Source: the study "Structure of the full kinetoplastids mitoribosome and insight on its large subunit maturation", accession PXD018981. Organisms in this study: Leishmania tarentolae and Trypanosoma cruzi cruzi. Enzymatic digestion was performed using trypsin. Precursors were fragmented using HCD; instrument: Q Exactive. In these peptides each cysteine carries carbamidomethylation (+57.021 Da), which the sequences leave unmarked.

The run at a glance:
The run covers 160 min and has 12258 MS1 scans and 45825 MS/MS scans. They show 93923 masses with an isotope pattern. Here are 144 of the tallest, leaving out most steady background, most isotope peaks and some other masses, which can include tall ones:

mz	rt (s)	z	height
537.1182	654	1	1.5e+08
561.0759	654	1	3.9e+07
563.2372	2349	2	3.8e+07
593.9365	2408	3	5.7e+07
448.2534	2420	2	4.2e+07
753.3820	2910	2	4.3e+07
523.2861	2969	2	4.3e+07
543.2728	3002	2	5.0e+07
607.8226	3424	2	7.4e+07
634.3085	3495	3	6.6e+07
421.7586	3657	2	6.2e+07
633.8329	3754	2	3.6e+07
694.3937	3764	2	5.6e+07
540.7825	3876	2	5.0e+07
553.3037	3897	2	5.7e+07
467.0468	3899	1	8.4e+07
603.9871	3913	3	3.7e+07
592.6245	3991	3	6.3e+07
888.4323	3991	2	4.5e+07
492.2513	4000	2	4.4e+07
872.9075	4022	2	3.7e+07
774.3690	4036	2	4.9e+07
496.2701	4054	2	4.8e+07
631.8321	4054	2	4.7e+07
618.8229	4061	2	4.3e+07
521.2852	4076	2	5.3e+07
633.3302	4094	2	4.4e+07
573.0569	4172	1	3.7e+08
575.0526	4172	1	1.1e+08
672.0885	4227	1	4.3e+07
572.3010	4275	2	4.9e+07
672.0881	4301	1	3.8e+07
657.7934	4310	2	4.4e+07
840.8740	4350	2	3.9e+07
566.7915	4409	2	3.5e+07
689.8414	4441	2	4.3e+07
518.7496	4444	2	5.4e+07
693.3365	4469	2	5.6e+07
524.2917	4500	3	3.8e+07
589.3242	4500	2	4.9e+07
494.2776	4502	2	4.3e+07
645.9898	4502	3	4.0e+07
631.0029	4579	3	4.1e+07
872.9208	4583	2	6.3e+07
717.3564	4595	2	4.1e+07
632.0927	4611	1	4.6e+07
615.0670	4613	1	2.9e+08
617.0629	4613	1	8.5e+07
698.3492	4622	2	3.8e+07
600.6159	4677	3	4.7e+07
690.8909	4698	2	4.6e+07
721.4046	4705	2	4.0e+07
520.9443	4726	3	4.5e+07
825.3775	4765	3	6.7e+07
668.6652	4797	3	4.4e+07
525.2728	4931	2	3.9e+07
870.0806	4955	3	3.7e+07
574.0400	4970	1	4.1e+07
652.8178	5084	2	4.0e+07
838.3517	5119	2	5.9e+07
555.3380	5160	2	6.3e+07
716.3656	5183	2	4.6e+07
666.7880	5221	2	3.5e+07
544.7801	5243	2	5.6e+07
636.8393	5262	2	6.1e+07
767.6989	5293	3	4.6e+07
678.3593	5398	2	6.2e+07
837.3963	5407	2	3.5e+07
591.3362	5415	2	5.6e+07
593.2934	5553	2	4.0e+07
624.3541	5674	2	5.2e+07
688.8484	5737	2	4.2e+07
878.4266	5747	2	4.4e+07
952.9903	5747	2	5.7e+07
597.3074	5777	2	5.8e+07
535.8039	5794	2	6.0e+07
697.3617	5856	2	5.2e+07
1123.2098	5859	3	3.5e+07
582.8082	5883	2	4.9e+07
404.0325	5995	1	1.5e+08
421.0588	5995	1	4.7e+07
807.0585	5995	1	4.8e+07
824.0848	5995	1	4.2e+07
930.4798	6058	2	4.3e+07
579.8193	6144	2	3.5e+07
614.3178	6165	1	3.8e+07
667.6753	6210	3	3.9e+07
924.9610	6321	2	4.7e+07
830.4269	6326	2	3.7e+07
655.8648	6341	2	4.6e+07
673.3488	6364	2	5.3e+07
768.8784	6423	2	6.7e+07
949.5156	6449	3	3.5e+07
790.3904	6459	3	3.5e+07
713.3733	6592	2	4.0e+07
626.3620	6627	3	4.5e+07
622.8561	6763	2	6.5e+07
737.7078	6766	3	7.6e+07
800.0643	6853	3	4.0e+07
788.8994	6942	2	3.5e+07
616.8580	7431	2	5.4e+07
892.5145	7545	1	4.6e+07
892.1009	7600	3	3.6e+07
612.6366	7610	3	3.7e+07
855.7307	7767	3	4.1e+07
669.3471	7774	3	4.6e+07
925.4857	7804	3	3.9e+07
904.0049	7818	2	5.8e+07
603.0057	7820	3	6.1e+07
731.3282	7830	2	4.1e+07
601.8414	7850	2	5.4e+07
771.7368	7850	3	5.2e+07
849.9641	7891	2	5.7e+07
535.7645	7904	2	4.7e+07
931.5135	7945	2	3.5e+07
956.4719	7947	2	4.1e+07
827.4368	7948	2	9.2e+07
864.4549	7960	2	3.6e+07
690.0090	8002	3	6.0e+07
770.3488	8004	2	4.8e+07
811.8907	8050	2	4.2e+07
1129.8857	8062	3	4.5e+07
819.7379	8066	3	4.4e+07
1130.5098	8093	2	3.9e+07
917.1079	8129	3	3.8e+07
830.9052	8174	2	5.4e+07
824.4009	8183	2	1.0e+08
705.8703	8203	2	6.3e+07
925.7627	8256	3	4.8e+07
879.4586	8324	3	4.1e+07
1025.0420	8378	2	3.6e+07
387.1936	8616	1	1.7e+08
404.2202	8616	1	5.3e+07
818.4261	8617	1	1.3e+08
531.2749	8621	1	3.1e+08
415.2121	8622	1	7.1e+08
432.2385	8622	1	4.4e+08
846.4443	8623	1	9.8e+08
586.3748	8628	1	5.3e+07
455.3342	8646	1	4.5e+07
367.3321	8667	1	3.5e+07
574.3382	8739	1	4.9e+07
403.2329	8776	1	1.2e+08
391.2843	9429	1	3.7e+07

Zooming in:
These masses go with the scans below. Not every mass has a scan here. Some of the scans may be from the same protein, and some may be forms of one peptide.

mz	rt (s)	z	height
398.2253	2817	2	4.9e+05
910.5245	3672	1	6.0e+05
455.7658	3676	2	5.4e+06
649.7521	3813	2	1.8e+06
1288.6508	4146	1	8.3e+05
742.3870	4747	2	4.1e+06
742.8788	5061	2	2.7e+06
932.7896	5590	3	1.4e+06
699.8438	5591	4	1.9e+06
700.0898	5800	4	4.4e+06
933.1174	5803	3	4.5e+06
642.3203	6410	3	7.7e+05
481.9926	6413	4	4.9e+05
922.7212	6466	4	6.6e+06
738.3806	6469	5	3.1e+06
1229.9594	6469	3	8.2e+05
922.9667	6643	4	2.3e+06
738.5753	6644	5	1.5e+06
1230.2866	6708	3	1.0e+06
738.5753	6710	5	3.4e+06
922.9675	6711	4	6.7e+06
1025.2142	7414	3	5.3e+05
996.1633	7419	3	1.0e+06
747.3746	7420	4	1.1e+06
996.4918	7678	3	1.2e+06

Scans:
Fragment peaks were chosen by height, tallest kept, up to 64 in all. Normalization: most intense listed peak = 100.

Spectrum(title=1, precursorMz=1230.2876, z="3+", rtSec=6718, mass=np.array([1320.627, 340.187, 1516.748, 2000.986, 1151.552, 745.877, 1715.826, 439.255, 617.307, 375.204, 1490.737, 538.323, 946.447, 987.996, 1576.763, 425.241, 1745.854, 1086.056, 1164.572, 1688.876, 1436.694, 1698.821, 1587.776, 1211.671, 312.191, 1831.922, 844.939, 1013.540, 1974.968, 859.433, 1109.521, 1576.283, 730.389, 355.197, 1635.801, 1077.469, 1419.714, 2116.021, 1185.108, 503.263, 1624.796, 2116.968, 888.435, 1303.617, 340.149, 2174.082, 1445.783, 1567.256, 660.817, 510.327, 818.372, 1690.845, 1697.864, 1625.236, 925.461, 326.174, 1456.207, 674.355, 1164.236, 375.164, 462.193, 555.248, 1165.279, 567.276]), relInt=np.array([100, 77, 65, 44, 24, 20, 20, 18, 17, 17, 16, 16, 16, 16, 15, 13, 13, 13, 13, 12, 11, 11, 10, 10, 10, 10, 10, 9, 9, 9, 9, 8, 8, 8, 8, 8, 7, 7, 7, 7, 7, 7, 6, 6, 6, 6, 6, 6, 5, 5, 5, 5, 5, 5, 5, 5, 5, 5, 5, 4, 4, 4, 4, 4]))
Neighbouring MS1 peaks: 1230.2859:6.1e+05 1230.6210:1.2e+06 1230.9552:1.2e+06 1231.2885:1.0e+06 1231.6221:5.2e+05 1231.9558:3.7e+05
Assignment: VVPELPEKYRPHQN[Deamidated]GIDQAPVPNYSEINQMPK
Reliability: secure, 98%
Protein: Small ribosomal subunit protein mS41 (LtaPh_3306500, A0A640KQY2)
Matched peaks:
| m/z | ion |
|---|---|
| 340.187 | internal PEL |
| 355.197 | internal PEK |
| 375.164 | internal PNY |
| 375.204 | y3 |
| 425.241 | b4 |
| 439.255 | internal VPEL |
| 503.263 | y4 |
| 510.327 | a5 |
| 538.323 | b5 |
| 617.307 | y5 |
| 660.817 | y11^2+ |
| 730.389 | y6 |
| 844.939 | b14^2+ |
| 859.433 | y7 |
| 1109.521 | y9 |
| 1164.236 | y30^3+ |
| 1164.572 | y30^3+ 13C |
| 1185.108 | b21^2+ |
| 1211.671 | b10 |
| 1303.617 | y11-17 |
| 1320.627 | y11 |
| 1419.714 | y12 |
| 1445.783 | b12 |
| 1516.748 | y13 |
| 1567.256 | y27-18^2+ |
| 1576.283 | y27^2+ |
| 1587.776 | y14 |
| 1688.876 | b14 |
| 1698.821 | y15-17 |
| 1715.826 | y15 |
| 1745.854 | y30^2+ |
| 2000.986 | y18 |
| 2116.021 | y19 |

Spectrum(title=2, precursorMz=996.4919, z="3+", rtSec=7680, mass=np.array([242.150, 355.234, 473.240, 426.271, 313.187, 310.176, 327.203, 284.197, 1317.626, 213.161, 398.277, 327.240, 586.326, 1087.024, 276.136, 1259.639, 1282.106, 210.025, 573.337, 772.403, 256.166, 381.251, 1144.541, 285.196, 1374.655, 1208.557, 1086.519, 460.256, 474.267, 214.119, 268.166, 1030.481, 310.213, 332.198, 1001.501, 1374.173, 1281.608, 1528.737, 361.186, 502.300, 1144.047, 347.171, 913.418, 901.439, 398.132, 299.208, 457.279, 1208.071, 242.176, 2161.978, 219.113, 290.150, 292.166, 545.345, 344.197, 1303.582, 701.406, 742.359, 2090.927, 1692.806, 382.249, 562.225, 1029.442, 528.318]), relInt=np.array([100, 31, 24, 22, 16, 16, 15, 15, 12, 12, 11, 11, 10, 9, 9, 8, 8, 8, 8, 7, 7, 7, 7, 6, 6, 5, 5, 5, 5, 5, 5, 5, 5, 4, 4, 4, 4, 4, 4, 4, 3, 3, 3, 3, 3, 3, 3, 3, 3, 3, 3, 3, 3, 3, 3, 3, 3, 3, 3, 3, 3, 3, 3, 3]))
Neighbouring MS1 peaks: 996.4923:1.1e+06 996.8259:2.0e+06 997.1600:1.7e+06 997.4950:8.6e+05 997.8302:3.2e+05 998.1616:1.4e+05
Assignment: AAVLAFQN[Deamidated]GNPPERFDTKEEWLYYK
Reliability: favoured, 75%
Could also be: AAVLAFQNGNPPER[Deamidated]FDTKEEWLYYK, outside chance, 15%
The doubt is over which residue is modified.
Protein: Small ribosomal subunit protein mS41 (LtaPh_3306500, A0A640KQY2)
Matched peaks for the leading candidate:
| m/z | ion |
|---|---|
| 213.161 | internal VL |
| 219.113 | internal AF |
| 242.150 | b3 |
| 276.136 | internal FQ |
| 284.197 | internal AVL |
| 292.166 | y2-18 |
| 310.176 | y2 |
| 327.240 | a4 |
| 332.198 | internal LAF |
| 347.171 | internal AFQ |
| 355.234 | b4 |
| 398.277 | a5 |
| 426.271 | b5 |
| 460.256 | internal LAFQ |
| 473.240 | y3 |
| 545.345 | a6 |
| 573.337 | b6 |
| 586.326 | y4 |
| 701.406 | b7 |
| 772.403 | y5 |
| 901.439 | y6 |
| 1030.481 | y7 |
| 1086.519 | y17^2+ |
| 1087.024 | y17^2+ 13C |
| 1144.047 | y18^2+ |
| 1144.541 | y18^2+ 13C |
| 1208.071 | y19^2+ |
| 1259.639 | y9 |
| 1281.608 | y20^2+ |
| 1282.106 | y20^2+ 13C |
| 1374.655 | y10 |

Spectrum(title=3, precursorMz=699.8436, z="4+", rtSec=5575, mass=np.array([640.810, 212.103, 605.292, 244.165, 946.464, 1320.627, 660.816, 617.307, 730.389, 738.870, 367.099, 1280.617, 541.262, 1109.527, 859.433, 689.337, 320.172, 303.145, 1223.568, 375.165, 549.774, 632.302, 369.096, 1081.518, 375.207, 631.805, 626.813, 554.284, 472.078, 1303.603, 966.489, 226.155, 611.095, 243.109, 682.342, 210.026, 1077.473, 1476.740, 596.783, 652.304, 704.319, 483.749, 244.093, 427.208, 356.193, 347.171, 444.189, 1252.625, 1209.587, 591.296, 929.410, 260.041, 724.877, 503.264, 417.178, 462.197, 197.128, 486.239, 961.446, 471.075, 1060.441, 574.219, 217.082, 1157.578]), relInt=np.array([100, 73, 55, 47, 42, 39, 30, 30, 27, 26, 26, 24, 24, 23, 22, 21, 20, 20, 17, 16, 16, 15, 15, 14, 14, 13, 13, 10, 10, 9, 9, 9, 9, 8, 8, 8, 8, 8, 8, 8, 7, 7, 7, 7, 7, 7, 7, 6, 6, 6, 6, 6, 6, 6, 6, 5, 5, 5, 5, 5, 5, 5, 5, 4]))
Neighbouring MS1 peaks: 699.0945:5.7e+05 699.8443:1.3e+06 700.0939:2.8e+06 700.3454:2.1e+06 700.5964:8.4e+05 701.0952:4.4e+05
Relative to scan 1, this peptide measures about 892.50 Da lighter. Shared peaks include that scan's y3, y4, y5, y6, y7, y9, y11 and y11^2+. Shifted by that mass, divided by the ion's charge: scan 1's b21^2+ to 738.870 (b13^2+ here).
Assignment: YRPHQNGIDQAPVPNYSEINQMPK
Reliability: secure, 99%
Protein: Small ribosomal subunit protein mS41 (LtaPh_3306500, A0A640KQY2)
Matched peaks:
| m/z | ion |
|---|---|
| 197.128 | internal PV |
| 212.103 | internal PN |
| 217.082 | internal SE |
| 226.155 | y2-18 |
| 243.109 | internal QN |
| 244.093 | internal DQ |
| 244.165 | y2 |
| 303.145 | b2-17 |
| 320.172 | b2 |
| 356.193 | internal INQ |
| 375.165 | internal PNY |
| 375.207 | y3 |
| 427.208 | b7^2+ |
| 462.197 | internal PNYS |
| 483.749 | b8^2+ |
| 486.239 | y4-17 |
| 503.264 | y4 |
| 541.262 | b9^2+ |
| 554.284 | b4 |
| 596.783 | b10-17^2+ |
| 605.292 | b10^2+ |
| 617.307 | y5 |
| 631.805 | b11-18^2+ |
| 632.302 | b11-17^2+ |
| 640.810 | b11^2+ |
| 652.304 | y11-17^2+ |
| 660.816 | y11^2+ |
| 682.342 | b5 |
| 689.337 | b12^2+ |
| 730.389 | y6 |
| 738.870 | b13^2+ |
| 859.433 | y7 |
| 946.464 | y8 |
| 966.489 | b8 |
| 1081.518 | b9 |
| 1109.527 | y9 |
| 1209.587 | b10 |
| 1223.568 | y10 |
| 1252.625 | a11 |
| 1280.617 | b11 |
| 1303.603 | y11-17 |
| 1320.627 | y11 |
| 1476.740 | b13 |

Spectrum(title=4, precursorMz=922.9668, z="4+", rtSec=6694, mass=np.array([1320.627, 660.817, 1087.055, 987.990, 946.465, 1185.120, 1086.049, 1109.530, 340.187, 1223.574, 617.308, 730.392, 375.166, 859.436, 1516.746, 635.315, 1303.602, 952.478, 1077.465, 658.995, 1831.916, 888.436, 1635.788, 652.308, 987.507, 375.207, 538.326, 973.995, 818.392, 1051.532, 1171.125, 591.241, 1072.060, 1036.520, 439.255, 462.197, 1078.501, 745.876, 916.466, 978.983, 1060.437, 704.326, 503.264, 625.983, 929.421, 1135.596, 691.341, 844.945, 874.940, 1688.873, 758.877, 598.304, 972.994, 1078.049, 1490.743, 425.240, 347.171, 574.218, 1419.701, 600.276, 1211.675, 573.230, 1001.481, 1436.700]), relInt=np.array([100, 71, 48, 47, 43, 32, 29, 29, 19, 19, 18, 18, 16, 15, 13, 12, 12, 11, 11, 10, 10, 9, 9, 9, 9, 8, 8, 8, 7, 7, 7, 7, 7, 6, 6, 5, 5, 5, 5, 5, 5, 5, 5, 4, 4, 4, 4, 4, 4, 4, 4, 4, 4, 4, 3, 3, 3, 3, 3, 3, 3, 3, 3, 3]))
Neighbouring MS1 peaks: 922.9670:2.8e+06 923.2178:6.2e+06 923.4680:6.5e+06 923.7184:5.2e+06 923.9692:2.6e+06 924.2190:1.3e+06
Same neutral mass as scan 1, at another charge and at about the same time. The peaks in common include that scan's y5, y6, y7, y9, y11, y11^2+, y12 and y13.
Assignment: VVPELPEKYRPHQN[Deamidated]GIDQAPVPNYSEINQMPK
Reliability: probable, 90%
Protein: Small ribosomal subunit protein mS41 (LtaPh_3306500, A0A640KQY2)
Matched peaks:
| m/z | ion |
|---|---|
| 340.187 | internal PEL |
| 375.166 | internal PNY |
| 375.207 | y3 |
| 425.240 | b4 |
| 439.255 | internal VPEL |
| 462.197 | internal PNYS |
| 503.264 | y4 |
| 538.326 | b5 |
| 591.241 | internal PNYSE |
| 600.276 | y5-17 |
| 617.308 | y5 |
| 652.308 | y11-17^2+ |
| 660.817 | y11^2+ |
| 704.326 | internal PNYSEI |
| 730.392 | y6 |
| 758.877 | y13^2+ |
| 844.945 | b14^2+ |
| 859.436 | y7 |
| 946.465 | y8 |
| 987.507 | b17^2+ |
| 1051.532 | b18^2+ |
| 1078.049 | b19-18^2+ |
| 1087.055 | b19^2+ |
| 1109.530 | y9 |
| 1185.120 | b21^2+ |
| 1211.675 | b10 |
| 1223.574 | y10 |
| 1303.602 | y11-17 |
| 1320.627 | y11 |
| 1419.701 | y12 |
| 1516.746 | y13 |
| 1688.873 | b14 |

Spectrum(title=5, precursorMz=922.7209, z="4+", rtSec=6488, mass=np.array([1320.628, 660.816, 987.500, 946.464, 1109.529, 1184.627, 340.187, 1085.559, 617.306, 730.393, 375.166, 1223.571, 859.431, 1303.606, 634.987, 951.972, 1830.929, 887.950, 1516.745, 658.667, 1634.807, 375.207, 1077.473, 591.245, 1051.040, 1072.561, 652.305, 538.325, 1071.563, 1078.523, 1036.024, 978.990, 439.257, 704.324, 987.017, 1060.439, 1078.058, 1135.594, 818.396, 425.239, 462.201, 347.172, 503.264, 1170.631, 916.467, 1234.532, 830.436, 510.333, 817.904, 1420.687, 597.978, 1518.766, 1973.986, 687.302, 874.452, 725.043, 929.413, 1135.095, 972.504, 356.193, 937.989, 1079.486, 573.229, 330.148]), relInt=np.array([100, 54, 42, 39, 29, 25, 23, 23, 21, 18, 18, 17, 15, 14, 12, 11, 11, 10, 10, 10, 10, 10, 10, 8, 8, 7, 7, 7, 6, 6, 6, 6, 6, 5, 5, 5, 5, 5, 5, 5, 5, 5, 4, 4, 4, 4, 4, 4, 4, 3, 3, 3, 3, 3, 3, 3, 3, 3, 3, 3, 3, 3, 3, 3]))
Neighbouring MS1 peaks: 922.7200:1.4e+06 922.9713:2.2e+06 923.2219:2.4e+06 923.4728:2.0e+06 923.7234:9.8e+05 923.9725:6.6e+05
Against scan 4, this peptide measures about 0.98 Da lighter. Shared peaks include scan 4's y6, y7, y8, y9, y10, y11, y11^2+ and y13. Shifted by that mass, divided by the ion's charge: scan 4's b17^2+ to 987.017, b18^2+ to 1051.040, b21^2+ to 1184.627.
Assignment: VVPELPEKYRPHQNGIDQAPVPNYSEINQMPK
Reliability: probable, 90%
Protein: Small ribosomal subunit protein mS41 (LtaPh_3306500, A0A640KQY2)
Matched peaks:
| m/z | ion |
|---|---|
| 340.187 | internal PEL |
| 356.193 | internal INQ |
| 375.166 | internal PNY |
| 375.207 | y3 |
| 425.239 | b4 |
| 439.257 | internal VPEL |
| 462.201 | internal PNYS |
| 503.264 | y4 |
| 538.325 | b5 |
| 591.245 | internal PNYSE |
| 617.306 | y5 |
| 652.305 | y11-17^2+ |
| 660.816 | y11^2+ |
| 704.324 | internal PNYSEI |
| 730.393 | y6 |
| 859.431 | y7 |
| 946.464 | y8 |
| 987.017 | b17^2+ |
| 1051.040 | b18^2+ |
| 1078.058 | b19-17^2+ |
| 1109.529 | y9 |
| 1135.095 | b20^2+ |
| 1135.594 | b20^2+ 13C |
| 1184.627 | b21^2+ |
| 1223.571 | y10 |
| 1303.606 | y11-17 |
| 1320.628 | y11 |
| 1516.745 | y13 |

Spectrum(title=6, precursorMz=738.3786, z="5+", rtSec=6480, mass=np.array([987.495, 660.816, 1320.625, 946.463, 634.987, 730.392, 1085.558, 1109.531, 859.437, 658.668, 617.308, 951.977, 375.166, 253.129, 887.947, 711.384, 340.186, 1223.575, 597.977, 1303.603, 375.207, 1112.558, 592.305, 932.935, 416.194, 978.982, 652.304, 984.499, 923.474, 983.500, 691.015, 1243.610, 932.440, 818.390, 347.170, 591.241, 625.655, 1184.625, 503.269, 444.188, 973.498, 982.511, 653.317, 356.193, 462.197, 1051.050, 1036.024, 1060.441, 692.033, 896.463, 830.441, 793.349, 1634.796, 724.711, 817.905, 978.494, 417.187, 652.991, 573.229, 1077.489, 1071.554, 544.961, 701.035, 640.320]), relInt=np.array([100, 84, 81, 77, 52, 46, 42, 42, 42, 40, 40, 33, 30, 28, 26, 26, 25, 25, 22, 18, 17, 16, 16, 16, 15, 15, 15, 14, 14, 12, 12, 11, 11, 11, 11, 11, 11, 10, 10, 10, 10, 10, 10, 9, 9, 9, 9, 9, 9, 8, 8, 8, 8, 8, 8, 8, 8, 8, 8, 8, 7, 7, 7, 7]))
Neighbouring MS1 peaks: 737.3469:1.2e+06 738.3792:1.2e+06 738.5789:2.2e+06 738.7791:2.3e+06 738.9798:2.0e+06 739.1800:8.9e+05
Same neutral mass as scan 5, in a different charge state and at about the same time. Shared peaks include scan 5's y5, y6, y7, y8, y9, y10, y11 and y11^2+.
Assignment: VVPELPEKYRPHQNGIDQAPVPNYSEINQMPK
Reliability: probable, 90%
Protein: Small ribosomal subunit protein mS41 (LtaPh_3306500, A0A640KQY2)
Matched peaks:
| m/z | ion |
|---|---|
| 340.186 | internal PEL |
| 356.193 | internal INQ |
| 375.166 | internal PNY |
| 375.207 | y3 |
| 462.197 | internal PNYS |
| 503.269 | y4 |
| 591.241 | internal PNYSE |
| 617.308 | y5 |
| 652.304 | y11-17^2+ |
| 660.816 | y11^2+ |
| 701.035 | b18^3+ |
| 724.711 | b19^3+ |
| 730.392 | y6 |
| 859.437 | y7 |
| 946.463 | y8 |
| 978.494 | b17-17^2+ |
| 1051.050 | b18^2+ |
| 1109.531 | y9 |
| 1184.625 | b21^2+ |
| 1223.575 | y10 |
| 1303.603 | y11-17 |
| 1320.625 | y11 |

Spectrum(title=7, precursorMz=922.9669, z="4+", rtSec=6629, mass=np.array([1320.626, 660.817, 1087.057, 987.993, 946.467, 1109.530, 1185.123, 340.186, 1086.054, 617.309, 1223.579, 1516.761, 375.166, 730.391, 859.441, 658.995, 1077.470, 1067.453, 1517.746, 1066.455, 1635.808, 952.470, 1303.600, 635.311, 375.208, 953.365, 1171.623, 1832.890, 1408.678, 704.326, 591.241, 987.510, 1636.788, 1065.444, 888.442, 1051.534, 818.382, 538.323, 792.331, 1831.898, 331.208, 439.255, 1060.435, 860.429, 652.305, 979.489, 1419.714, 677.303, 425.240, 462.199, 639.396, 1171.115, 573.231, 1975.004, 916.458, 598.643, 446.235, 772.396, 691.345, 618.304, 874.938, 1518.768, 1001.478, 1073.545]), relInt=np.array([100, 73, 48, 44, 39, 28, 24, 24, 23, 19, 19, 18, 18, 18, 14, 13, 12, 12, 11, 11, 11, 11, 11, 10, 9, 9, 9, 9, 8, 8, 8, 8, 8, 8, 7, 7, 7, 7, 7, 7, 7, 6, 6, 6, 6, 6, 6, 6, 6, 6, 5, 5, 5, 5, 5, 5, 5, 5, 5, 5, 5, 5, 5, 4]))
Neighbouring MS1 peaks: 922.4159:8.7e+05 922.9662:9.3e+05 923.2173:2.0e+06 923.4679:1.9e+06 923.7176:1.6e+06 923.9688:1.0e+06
Same precursor as scan 4. Shared peaks include that scan's y7, y8, y9, y10, y11, y11^2+, y12 and y13.
Assignment: VVPELPEKYRPHQN[Deamidated]GIDQAPVPNYSEINQMPK
Reliability: probable, 85%
Protein: Small ribosomal subunit protein mS41 (LtaPh_3306500, A0A640KQY2)
Matched peaks:
| m/z | ion |
|---|---|
| 340.186 | internal PEL |
| 375.166 | internal PNY |
| 375.208 | y3 |
| 425.240 | b4 |
| 439.255 | internal VPEL |
| 462.199 | internal PNYS |
| 538.323 | b5 |
| 591.241 | internal PNYSE |
| 617.309 | y5 |
| 652.305 | y11-17^2+ |
| 660.817 | y11^2+ |
| 704.326 | internal PNYSEI |
| 730.391 | y6 |
| 859.441 | y7 |
| 946.467 | y8 |
| 987.510 | b17^2+ |
| 1051.534 | b18^2+ |
| 1087.057 | b19^2+ |
| 1109.530 | y9 |
| 1185.123 | b21^2+ |
| 1223.579 | y10 |
| 1303.600 | y11-17 |
| 1320.626 | y11 |
| 1419.714 | y12 |
| 1516.761 | y13 |

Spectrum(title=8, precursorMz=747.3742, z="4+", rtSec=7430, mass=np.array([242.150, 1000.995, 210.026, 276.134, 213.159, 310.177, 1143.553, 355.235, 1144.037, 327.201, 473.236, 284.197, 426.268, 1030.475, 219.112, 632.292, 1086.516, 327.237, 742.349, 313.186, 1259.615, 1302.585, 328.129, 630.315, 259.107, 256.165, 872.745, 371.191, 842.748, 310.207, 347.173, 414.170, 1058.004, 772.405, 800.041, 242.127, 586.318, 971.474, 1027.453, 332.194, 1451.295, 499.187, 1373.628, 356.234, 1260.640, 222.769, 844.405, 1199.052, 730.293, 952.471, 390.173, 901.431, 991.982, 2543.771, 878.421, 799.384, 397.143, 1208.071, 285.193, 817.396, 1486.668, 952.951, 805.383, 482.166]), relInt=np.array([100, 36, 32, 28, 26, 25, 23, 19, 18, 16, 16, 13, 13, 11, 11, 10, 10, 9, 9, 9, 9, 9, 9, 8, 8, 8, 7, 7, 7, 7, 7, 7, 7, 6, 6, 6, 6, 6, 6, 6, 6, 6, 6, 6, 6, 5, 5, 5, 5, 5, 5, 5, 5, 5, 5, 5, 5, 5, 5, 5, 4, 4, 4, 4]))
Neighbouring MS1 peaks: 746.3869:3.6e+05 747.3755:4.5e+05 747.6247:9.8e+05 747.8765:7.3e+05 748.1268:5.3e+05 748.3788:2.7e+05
Assignment: AAVLAFQNGNPPERFDTKEEWLYYK
Reliability: secure, 99%
Protein: Small ribosomal subunit protein mS41 (LtaPh_3306500, A0A640KQY2)
Matched peaks:
| m/z | ion |
|---|---|
| 213.159 | internal VL |
| 219.112 | internal AF |
| 242.150 | b3 |
| 276.134 | internal FQ |
| 284.197 | internal AVL |
| 310.177 | y2 |
| 327.237 | a4 |
| 332.194 | internal LAF |
| 355.235 | b4 |
| 390.173 | internal FQN |
| 414.170 | internal QNGN |
| 426.268 | b5 |
| 473.236 | y3 |
| 586.318 | y4 |
| 630.315 | y9^2+ |
| 742.349 | internal PPERFD |
| 772.405 | y5 |
| 805.383 | y19^3+ |
| 901.431 | y6 |
| 952.471 | y14^2+ |
| 991.982 | y15-18^2+ |
| 1000.995 | y15^2+ |
| 1030.475 | y7 |
| 1058.004 | y16^2+ |
| 1086.516 | y17^2+ |
| 1143.553 | y18^2+ |
| 1199.052 | y19-17^2+ |
| 1259.615 | y9 |

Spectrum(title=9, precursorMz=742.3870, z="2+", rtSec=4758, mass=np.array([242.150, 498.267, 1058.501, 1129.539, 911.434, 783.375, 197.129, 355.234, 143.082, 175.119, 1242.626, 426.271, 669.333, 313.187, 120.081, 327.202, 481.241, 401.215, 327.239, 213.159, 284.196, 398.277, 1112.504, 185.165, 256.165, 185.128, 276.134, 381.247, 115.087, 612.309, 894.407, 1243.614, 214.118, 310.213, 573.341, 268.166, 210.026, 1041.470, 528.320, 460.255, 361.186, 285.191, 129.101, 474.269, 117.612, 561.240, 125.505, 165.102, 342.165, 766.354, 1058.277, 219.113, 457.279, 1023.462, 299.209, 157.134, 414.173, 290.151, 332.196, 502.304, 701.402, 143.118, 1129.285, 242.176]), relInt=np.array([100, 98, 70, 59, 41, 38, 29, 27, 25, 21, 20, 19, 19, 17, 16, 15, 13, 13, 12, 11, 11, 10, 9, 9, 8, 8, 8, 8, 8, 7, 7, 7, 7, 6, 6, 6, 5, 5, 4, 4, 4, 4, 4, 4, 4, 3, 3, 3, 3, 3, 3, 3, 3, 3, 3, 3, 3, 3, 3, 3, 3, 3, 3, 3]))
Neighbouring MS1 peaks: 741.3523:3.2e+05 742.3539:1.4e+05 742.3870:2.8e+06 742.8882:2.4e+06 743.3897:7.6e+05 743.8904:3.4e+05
Against scan 8, the neutral mass is about 1502.71 Da lighter. Shared peaks include scan 8's b3, b4 and b5.
Assignment: AAVLAFQNGNPPER
Reliability: secure, 99%
Protein: Small ribosomal subunit protein mS41 (LtaPh_3306500, A0A640KQY2)
Matched peaks:
| m/z | ion |
|---|---|
| 115.087 | a2 |
| 120.081 | Imm-F |
| 143.082 | b2 |
| 157.134 | internal LA-28 |
| 175.119 | y1 |
| 185.128 | internal LA |
| 185.165 | internal VL-28 |
| 213.159 | internal VL |
| 219.113 | internal AF |
| 242.150 | b3 |
| 276.134 | internal FQ |
| 284.196 | internal AVL |
| 327.239 | a4 |
| 332.196 | internal LAF |
| 355.234 | b4 |
| 398.277 | a5 |
| 401.215 | y3 |
| 414.173 | internal QNGN |
| 426.271 | b5 |
| 460.255 | internal LAFQ |
| 481.241 | y4-17 |
| 498.267 | y4 |
| 573.341 | b6 |
| 612.309 | y5 |
| 669.333 | y6 |
| 701.402 | b7 |
| 766.354 | y7-17 |
| 783.375 | y7 |
| 894.407 | y8-17 |
| 911.434 | y8 |
| 1041.470 | y9-17 |
| 1058.501 | y9 |
| 1112.504 | y10-17 |
| 1129.539 | y10 |
| 1242.626 | y11 |

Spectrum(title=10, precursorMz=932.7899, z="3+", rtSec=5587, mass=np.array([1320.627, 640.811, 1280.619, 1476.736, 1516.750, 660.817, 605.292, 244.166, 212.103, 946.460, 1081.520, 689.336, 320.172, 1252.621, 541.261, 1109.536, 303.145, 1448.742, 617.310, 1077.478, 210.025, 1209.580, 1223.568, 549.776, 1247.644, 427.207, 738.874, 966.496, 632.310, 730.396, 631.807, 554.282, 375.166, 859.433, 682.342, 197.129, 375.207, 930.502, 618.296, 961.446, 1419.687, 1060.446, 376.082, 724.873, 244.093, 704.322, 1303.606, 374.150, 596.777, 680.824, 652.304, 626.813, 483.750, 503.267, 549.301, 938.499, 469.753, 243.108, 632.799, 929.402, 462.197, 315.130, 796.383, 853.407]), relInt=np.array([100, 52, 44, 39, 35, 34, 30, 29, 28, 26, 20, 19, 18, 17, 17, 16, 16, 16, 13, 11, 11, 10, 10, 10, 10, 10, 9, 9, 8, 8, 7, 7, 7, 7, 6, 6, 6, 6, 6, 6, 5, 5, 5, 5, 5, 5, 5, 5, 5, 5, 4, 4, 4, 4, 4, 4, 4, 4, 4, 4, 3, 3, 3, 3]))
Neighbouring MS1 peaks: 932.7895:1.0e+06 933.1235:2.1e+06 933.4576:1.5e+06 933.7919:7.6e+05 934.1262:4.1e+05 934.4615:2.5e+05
The same neutral mass as scan 3, at another charge and at about the same time. Recurring here: that scan's y5, y6, y7, y8, y9, y10, y11 and y11^2+.
Assignment: YRPHQNGIDQAPVPNYSEINQMPK
Reliability: secure, 99%
Protein: Small ribosomal subunit protein mS41 (LtaPh_3306500, A0A640KQY2)
Matched peaks:
| m/z | ion |
|---|---|
| 197.129 | internal PV |
| 212.103 | internal PN |
| 243.108 | internal QN |
| 244.093 | internal DQ |
| 244.166 | y2 |
| 303.145 | b2-17 |
| 315.130 | internal DQA |
| 320.172 | b2 |
| 374.150 | internal NQM |
| 375.166 | internal PNY |
| 375.207 | y3 |
| 427.207 | b7^2+ |
| 462.197 | internal PNYS |
| 483.750 | b8^2+ |
| 503.267 | y4 |
| 541.261 | b9^2+ |
| 554.282 | b4 |
| 596.777 | b10-17^2+ |
| 605.292 | b10^2+ |
| 617.310 | y5 |
| 631.807 | b11-18^2+ |
| 632.310 | b11-18^2+ 13C |
| 640.811 | b11^2+ |
| 652.304 | y11-17^2+ |
| 660.817 | y11^2+ |
| 680.824 | b12-17^2+ |
| 682.342 | b5 |
| 689.336 | b12^2+ |
| 704.322 | internal PNYSEI |
| 730.396 | y6 |
| 738.874 | b13^2+ |
| 796.383 | b6 |
| 853.407 | b7 |
| 859.433 | y7 |
| 938.499 | a8 |
| 946.460 | y8 |
| 966.496 | b8 |
| 1081.520 | b9 |
| 1109.536 | y9 |
| 1209.580 | b10 |
| 1223.568 | y10 |
| 1252.621 | a11 |
| 1280.619 | b11 |
| 1303.606 | y11-17 |
| 1320.627 | y11 |
| 1419.687 | y12 |
| 1448.742 | a13 |
| 1476.736 | b13 |
| 1516.750 | y13 |

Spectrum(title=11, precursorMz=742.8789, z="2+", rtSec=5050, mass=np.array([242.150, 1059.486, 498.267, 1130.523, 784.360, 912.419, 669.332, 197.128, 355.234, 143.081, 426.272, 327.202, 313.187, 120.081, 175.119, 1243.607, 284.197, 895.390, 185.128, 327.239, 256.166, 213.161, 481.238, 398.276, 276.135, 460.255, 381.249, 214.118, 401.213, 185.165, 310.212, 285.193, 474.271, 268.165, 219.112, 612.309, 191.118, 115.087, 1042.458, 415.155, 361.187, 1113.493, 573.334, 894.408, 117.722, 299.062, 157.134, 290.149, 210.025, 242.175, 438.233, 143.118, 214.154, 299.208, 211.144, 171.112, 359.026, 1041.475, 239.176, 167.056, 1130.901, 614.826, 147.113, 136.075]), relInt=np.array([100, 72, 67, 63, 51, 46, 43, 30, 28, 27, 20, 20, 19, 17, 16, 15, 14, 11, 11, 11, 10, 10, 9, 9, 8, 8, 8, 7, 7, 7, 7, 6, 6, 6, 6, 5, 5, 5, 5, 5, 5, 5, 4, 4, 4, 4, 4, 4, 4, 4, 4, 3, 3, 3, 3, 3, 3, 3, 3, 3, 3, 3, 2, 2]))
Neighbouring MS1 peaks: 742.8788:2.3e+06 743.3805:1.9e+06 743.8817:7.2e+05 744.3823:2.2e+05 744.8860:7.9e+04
Against scan 9, the neutral mass is about 0.98 Da heavier. Recurring here: that scan's b4, b5, b6, y1, y3, y4, y5 and y6. Moved by the same mass: scan 9's y7 to 784.360, y8 to 912.419, y9 to 1059.486, y10 to 1130.523, y11 to 1243.607.
Assignment: AAVLAFQN[Deamidated]GNPPER
Reliability: secure, 99%
Protein: Small ribosomal subunit protein mS41 (LtaPh_3306500, A0A640KQY2)
Matched peaks:
| m/z | ion |
|---|---|
| 115.087 | a2 |
| 120.081 | Imm-F |
| 143.081 | b2 |
| 143.118 | internal AV-28 |
| 157.134 | internal LA-28 |
| 171.112 | internal AV |
| 175.119 | y1 |
| 185.128 | internal LA |
| 185.165 | internal VL-28 |
| 191.118 | internal AF-28 |
| 213.161 | internal VL |
| 214.154 | a3 |
| 219.112 | internal AF |
| 242.150 | b3 |
| 276.135 | internal FQ |
| 284.197 | internal AVL |
| 327.239 | a4 |
| 355.234 | b4 |
| 398.276 | a5 |
| 401.213 | y3 |
| 415.155 | internal QN[Deamidated]GN |
| 426.272 | b5 |
| 460.255 | internal LAFQ |
| 481.238 | y4-17 |
| 498.267 | y4 |
| 573.334 | b6 |
| 612.309 | y5 |
| 669.332 | y6 |
| 784.360 | y7 |
| 894.408 | y8-18 |
| 895.390 | y8-17 |
| 912.419 | y8 |
| 1041.475 | y9-18 |
| 1042.458 | y9-17 |
| 1059.486 | y9 |
| 1113.493 | y10-17 |
| 1130.523 | y10 |
| 1243.607 | y11 |

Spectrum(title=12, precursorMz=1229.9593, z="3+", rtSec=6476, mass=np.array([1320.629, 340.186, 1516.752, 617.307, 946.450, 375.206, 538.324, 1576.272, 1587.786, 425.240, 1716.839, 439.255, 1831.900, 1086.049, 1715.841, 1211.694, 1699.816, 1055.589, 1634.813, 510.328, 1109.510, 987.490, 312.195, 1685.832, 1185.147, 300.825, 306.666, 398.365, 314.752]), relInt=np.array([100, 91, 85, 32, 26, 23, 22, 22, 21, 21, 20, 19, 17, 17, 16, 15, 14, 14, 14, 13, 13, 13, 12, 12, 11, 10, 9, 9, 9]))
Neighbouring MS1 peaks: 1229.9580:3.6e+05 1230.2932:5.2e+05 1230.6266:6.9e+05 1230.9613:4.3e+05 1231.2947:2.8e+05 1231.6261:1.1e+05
The same neutral mass as scan 6, at another charge and at about the same time. Shared peaks include scan 6's y3, y5 and y11.
Assignment: VVPELPEKYRPHQNGIDQAPVPNYSEINQMPK
Reliability: probable, 90%
Protein: Small ribosomal subunit protein mS41 (LtaPh_3306500, A0A640KQY2)
Matched peaks:
| m/z | ion |
|---|---|
| 340.186 | internal PEL |
| 375.206 | y3 |
| 425.240 | b4 |
| 439.255 | internal VPEL |
| 510.328 | a5 |
| 538.324 | b5 |
| 617.307 | y5 |
| 1055.589 | b9 |
| 1211.694 | b10 |
| 1320.629 | y11 |
| 1516.752 | y13 |
| 1587.786 | y14 |
| 1715.841 | y15 |
| 1716.839 | y15 13C |

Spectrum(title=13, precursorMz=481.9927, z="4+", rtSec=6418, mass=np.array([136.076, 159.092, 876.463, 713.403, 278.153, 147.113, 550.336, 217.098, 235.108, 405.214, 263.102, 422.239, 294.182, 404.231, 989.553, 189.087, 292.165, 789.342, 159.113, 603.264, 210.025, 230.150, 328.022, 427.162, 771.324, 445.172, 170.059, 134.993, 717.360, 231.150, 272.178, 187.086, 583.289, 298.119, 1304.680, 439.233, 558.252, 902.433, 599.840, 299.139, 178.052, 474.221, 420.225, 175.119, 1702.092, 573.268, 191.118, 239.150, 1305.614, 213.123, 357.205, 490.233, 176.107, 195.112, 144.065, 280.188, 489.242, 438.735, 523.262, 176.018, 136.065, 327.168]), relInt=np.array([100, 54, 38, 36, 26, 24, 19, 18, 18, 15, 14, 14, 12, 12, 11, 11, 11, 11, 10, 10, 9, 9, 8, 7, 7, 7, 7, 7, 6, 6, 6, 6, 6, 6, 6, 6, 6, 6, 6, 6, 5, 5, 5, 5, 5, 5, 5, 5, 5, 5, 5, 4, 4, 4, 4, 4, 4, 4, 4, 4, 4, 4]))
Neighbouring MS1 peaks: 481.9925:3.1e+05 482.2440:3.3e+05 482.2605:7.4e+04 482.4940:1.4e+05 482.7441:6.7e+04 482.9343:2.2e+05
Assignment: FDTKEEWLYYKQFK
Reliability: secure, 99%
Protein: Small ribosomal subunit protein mS41 (LtaPh_3306500, A0A640KQY2)
Matched peaks:
| m/z | ion |
|---|---|
| 136.076 | Imm-Y |
| 147.113 | y1 |
| 159.092 | Imm-W |
| 230.150 | internal TK |
| 235.108 | a2 |
| 263.102 | b2 |
| 292.165 | internal YK |
| 294.182 | y2 |
| 357.205 | y5^2+ |
| 404.231 | y3-18 |
| 405.214 | y3-17 |
| 420.225 | internal YKQ |
| 422.239 | y3 |
| 427.162 | internal EEW-18 |
| 438.735 | y6^2+ |
| 445.172 | internal EEW |
| 474.221 | internal DTKE |
| 550.336 | y4 |
| 573.268 | internal KEEW |
| 583.289 | internal YYKQ |
| 713.403 | y5 |
| 717.360 | y10^2+ |
| 876.463 | y6 |
| 989.553 | y7 |
| 1304.680 | y9 |

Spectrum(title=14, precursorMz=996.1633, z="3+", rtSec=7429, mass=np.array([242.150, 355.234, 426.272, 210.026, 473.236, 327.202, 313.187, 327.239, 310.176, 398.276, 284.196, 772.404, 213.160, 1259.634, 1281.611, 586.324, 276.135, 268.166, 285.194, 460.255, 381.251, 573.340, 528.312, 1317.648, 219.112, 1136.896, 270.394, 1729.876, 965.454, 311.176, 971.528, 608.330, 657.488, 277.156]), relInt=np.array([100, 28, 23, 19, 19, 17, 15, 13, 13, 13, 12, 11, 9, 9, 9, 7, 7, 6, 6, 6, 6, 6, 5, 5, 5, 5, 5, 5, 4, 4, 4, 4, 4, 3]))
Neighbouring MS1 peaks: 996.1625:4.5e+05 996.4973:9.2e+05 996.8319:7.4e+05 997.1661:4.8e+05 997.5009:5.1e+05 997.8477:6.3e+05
Same neutral mass as scan 8, in a different charge state and at about the same time. Recurring here: that scan's b3, b4, b5, y2, y3, y4, y5 and y9.
Assignment: AAVLAFQNGNPPERFDTKEEWLYYK
Reliability: probable, 90%
Protein: Small ribosomal subunit protein mS41 (LtaPh_3306500, A0A640KQY2)
Matched peaks:
| m/z | ion |
|---|---|
| 213.160 | internal VL |
| 219.112 | internal AF |
| 242.150 | b3 |
| 276.135 | internal FQ |
| 277.156 | internal LY |
| 284.196 | internal AVL |
| 310.176 | y2 |
| 327.239 | a4 |
| 355.234 | b4 |
| 398.276 | a5 |
| 426.272 | b5 |
| 460.255 | internal LAFQ |
| 473.236 | y3 |
| 573.340 | b6 |
| 586.324 | y4 |
| 772.404 | y5 |
| 1259.634 | y9 |

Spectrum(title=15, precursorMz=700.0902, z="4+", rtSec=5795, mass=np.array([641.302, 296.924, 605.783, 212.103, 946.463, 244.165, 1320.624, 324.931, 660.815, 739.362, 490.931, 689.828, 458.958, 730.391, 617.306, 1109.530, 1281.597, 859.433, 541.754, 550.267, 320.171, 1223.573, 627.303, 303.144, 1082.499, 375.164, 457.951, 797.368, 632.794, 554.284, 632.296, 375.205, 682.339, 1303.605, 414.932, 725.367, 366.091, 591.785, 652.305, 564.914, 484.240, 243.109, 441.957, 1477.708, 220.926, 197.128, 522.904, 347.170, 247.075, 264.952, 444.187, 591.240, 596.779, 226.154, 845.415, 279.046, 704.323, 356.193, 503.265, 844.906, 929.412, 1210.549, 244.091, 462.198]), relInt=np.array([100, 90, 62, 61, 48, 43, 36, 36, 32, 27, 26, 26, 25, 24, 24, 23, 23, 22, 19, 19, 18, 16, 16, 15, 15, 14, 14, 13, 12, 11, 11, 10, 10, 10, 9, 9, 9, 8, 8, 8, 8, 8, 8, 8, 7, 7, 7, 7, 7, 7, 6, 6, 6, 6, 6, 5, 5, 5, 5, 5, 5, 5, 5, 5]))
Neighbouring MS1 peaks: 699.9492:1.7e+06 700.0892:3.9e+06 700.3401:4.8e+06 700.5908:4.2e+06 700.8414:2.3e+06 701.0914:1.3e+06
Compared with scan 10, this peptide measures about 0.98 Da heavier. The peaks in common include scan 10's y5, y6, y7, y8, y9, y10, y11 and y11^2+. Shifted by that mass, divided by the ion's charge: scan 10's b6 to 797.368, b8^2+ to 484.240, b9 to 1082.499, b9^2+ to 541.754, b10 to 1210.549.
Assignment: YRPHQN[Deamidated]GIDQAPVPNYSEINQMPK
Reliability: secure, 98%
Protein: Small ribosomal subunit protein mS41 (LtaPh_3306500, A0A640KQY2)
Matched peaks:
| m/z | ion |
|---|---|
| 197.128 | internal PV |
| 212.103 | internal PN |
| 226.154 | y2-18 |
| 243.109 | internal NQ |
| 244.091 | internal QN[Deamidated] |
| 244.165 | y2 |
| 303.144 | b2-17 |
| 320.171 | b2 |
| 356.193 | internal INQ |
| 375.164 | internal PNY |
| 375.205 | y3 |
| 462.198 | internal PNYS |
| 484.240 | b8^2+ |
| 503.265 | y4 |
| 541.754 | b9^2+ |
| 554.284 | b4 |
| 591.240 | internal PNYSE |
| 596.779 | b10-18^2+ |
| 605.783 | b10^2+ |
| 617.306 | y5 |
| 632.296 | b11-18^2+ |
| 632.794 | b11-17^2+ |
| 641.302 | b11^2+ |
| 652.305 | y11-17^2+ |
| 660.815 | y11^2+ |
| 682.339 | b5 |
| 689.828 | b12^2+ |
| 704.323 | internal PNYSEI |
| 730.391 | y6 |
| 739.362 | b13^2+ |
| 797.368 | b6 |
| 844.906 | b15^2+ |
| 845.415 | b15^2+ 13C |
| 859.433 | y7 |
| 946.463 | y8 |
| 1082.499 | b9 |
| 1109.530 | y9 |
| 1210.549 | b10 |
| 1223.573 | y10 |
| 1281.597 | b11 |
| 1303.605 | y11-17 |
| 1320.624 | y11 |
| 1477.708 | b13 |

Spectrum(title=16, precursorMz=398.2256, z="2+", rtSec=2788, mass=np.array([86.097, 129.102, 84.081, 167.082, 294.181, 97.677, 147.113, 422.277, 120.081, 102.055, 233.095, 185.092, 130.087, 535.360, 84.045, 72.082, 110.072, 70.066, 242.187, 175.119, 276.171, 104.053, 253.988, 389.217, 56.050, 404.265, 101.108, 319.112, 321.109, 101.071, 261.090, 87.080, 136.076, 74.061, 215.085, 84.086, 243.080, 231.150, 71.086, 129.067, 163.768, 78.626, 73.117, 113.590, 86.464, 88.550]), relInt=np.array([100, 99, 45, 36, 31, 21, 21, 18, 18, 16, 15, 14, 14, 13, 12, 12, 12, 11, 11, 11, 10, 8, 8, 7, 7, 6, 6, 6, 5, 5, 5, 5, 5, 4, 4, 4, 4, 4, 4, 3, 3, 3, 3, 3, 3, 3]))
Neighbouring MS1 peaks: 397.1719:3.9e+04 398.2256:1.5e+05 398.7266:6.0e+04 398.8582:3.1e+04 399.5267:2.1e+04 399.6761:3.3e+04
Assignment: unassigned

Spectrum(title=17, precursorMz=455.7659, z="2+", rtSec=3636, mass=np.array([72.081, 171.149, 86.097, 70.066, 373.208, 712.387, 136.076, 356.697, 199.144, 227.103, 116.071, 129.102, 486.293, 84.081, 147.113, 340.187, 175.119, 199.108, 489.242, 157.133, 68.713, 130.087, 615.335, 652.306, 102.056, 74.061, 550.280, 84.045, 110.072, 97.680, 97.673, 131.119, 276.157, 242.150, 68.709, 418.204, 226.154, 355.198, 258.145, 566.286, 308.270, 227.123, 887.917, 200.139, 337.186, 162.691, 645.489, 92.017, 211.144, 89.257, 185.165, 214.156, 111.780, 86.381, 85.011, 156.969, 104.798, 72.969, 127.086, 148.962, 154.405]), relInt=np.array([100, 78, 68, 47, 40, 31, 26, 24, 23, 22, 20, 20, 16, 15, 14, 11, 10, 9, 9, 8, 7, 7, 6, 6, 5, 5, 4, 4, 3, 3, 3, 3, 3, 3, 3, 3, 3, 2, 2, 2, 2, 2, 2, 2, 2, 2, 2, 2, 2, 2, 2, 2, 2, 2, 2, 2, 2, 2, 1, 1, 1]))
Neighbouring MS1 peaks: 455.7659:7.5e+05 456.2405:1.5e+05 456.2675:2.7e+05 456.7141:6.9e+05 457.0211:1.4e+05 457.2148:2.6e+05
Assignment: VVPELPEK
Reliability: secure, 99%
Protein: Small ribosomal subunit protein mS41 (LtaPh_3306500, A0A640KQY2)
Matched peaks:
| m/z | ion |
|---|---|
| 70.066 | Imm-P |
| 72.081 | Imm-V |
| 84.045 | Imm-E-18 |
| 84.081 | Imm-K-17 |
| 86.097 | Imm-L/I |
| 102.056 | Imm-E |
| 129.102 | y1-18 |
| 130.087 | y1-17 |
| 147.113 | y1 |
| 171.149 | a2 |
| 199.108 | internal PE-28 |
| 199.144 | b2 |
| 211.144 | internal LP |
| 227.103 | internal PE |
| 258.145 | y2-18 |
| 276.157 | y2 |
| 340.187 | internal PEL |
| 355.198 | y3-18 |
| 356.697 | y6^2+ |
| 373.208 | y3 |
| 486.293 | y4 |
| 566.286 | internal PELPE |
| 615.335 | y5 |
| 712.387 | y6 |

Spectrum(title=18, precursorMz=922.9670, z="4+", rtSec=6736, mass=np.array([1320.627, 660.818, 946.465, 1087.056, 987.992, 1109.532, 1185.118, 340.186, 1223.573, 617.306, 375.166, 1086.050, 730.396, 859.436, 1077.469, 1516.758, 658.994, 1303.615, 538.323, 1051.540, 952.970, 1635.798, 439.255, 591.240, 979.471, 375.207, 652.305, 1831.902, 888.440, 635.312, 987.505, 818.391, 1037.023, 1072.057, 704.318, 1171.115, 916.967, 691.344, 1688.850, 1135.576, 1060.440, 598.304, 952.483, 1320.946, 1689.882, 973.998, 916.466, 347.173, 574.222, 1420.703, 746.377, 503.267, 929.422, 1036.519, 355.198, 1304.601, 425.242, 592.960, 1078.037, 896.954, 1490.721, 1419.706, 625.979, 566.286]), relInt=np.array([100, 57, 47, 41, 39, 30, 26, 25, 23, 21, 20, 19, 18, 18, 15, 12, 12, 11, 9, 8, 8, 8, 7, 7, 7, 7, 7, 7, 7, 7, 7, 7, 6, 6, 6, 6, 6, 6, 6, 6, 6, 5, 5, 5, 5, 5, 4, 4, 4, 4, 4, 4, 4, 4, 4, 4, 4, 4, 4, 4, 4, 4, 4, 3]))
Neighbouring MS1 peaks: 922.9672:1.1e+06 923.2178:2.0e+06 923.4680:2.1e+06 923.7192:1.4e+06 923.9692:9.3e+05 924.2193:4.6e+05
The same precursor as scan 7, but 2 min later. Shared peaks include that scan's y7, y8, y9, y10, y11, y11^2+, y12 and y13.
Assignment: VVPELPEKYRPHQN[Deamidated]GIDQAPVPNYSEINQMPK
Reliability: probable, 95%
Protein: Small ribosomal subunit protein mS41 (LtaPh_3306500, A0A640KQY2)
Matched peaks:
| m/z | ion |
|---|---|
| 340.186 | internal PEL |
| 355.198 | internal PEK |
| 375.166 | internal PNY |
| 375.207 | y3 |
| 425.242 | b4 |
| 439.255 | internal VPEL |
| 503.267 | y4 |
| 538.323 | b5 |
| 566.286 | internal PELPE |
| 591.240 | internal PNYSE |
| 617.306 | y5 |
| 652.305 | y11-17^2+ |
| 660.818 | y11^2+ |
| 730.396 | y6 |
| 859.436 | y7 |
| 946.465 | y8 |
| 987.505 | b17^2+ |
| 1051.540 | b18^2+ |
| 1078.037 | b19-18^2+ |
| 1087.056 | b19^2+ |
| 1109.532 | y9 |
| 1135.576 | b20^2+ |
| 1185.118 | b21^2+ |
| 1223.573 | y10 |
| 1303.615 | y11-17 |
| 1320.627 | y11 |
| 1419.706 | y12 |
| 1420.703 | y12 13C |
| 1516.758 | y13 |

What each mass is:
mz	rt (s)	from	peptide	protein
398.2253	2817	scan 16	unknown	-
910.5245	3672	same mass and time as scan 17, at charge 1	VVPELPEK	Small ribosomal subunit protein mS41 (A0A640KQY2)
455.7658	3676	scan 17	VVPELPEK	Small ribosomal subunit protein mS41 (A0A640KQY2)
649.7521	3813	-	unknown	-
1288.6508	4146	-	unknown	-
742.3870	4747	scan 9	AAVLAFQNGNPPER	Small ribosomal subunit protein mS41 (A0A640KQY2)
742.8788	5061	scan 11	AAVLAFQN[Deamidated]GNPPER	Small ribosomal subunit protein mS41 (A0A640KQY2)
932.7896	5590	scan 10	YRPHQNGIDQAPVPNYSEINQMPK	Small ribosomal subunit protein mS41 (A0A640KQY2)
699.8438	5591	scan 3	YRPHQNGIDQAPVPNYSEINQMPK	Small ribosomal subunit protein mS41 (A0A640KQY2)
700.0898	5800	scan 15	YRPHQN[Deamidated]GIDQAPVPNYSEINQMPK	Small ribosomal subunit protein mS41 (A0A640KQY2)
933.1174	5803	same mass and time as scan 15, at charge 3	YRPHQN[Deamidated]GIDQAPVPNYSEINQMPK	Small ribosomal subunit protein mS41 (A0A640KQY2)
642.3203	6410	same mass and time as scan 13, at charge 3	FDTKEEWLYYKQFK	Small ribosomal subunit protein mS41 (A0A640KQY2)
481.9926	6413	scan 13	FDTKEEWLYYKQFK	Small ribosomal subunit protein mS41 (A0A640KQY2)
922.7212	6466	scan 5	VVPELPEKYRPHQNGIDQAPVPNYSEINQMPK	Small ribosomal subunit protein mS41 (A0A640KQY2)
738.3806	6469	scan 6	VVPELPEKYRPHQNGIDQAPVPNYSEINQMPK	Small ribosomal subunit protein mS41 (A0A640KQY2)
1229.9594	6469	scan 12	VVPELPEKYRPHQNGIDQAPVPNYSEINQMPK	Small ribosomal subunit protein mS41 (A0A640KQY2)
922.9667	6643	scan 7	VVPELPEKYRPHQN[Deamidated]GIDQAPVPNYSEINQMPK	Small ribosomal subunit protein mS41 (A0A640KQY2)
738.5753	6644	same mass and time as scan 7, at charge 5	VVPELPEKYRPHQN[Deamidated]GIDQAPVPNYSEINQMPK	Small ribosomal subunit protein mS41 (A0A640KQY2)
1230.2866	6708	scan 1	VVPELPEKYRPHQN[Deamidated]GIDQAPVPNYSEINQMPK	Small ribosomal subunit protein mS41 (A0A640KQY2)
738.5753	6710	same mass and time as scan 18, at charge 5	VVPELPEKYRPHQN[Deamidated]GIDQAPVPNYSEINQMPK	Small ribosomal subunit protein mS41 (A0A640KQY2)
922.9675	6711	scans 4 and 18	VVPELPEKYRPHQN[Deamidated]GIDQAPVPNYSEINQMPK	Small ribosomal subunit protein mS41 (A0A640KQY2)
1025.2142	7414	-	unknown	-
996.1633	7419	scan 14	AAVLAFQNGNPPERFDTKEEWLYYK	Small ribosomal subunit protein mS41 (A0A640KQY2)
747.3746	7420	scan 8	AAVLAFQNGNPPERFDTKEEWLYYK	Small ribosomal subunit protein mS41 (A0A640KQY2)
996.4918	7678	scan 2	AAVLAFQN[Deamidated]GNPPERFDTKEEWLYYK (site uncertain)	Small ribosomal subunit protein mS41 (A0A640KQY2)

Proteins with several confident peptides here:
- Scans 1, 2, 3, 4, 5, 6, 7, 8, 9, 10, 11, 12, 13, 14, 15, 17 and 18: 6 peptides of Small ribosomal subunit protein mS41 (LtaPh_3306500, A0A640KQY2). These scans cover residues 106-133 and 141-172 of its 190 residues.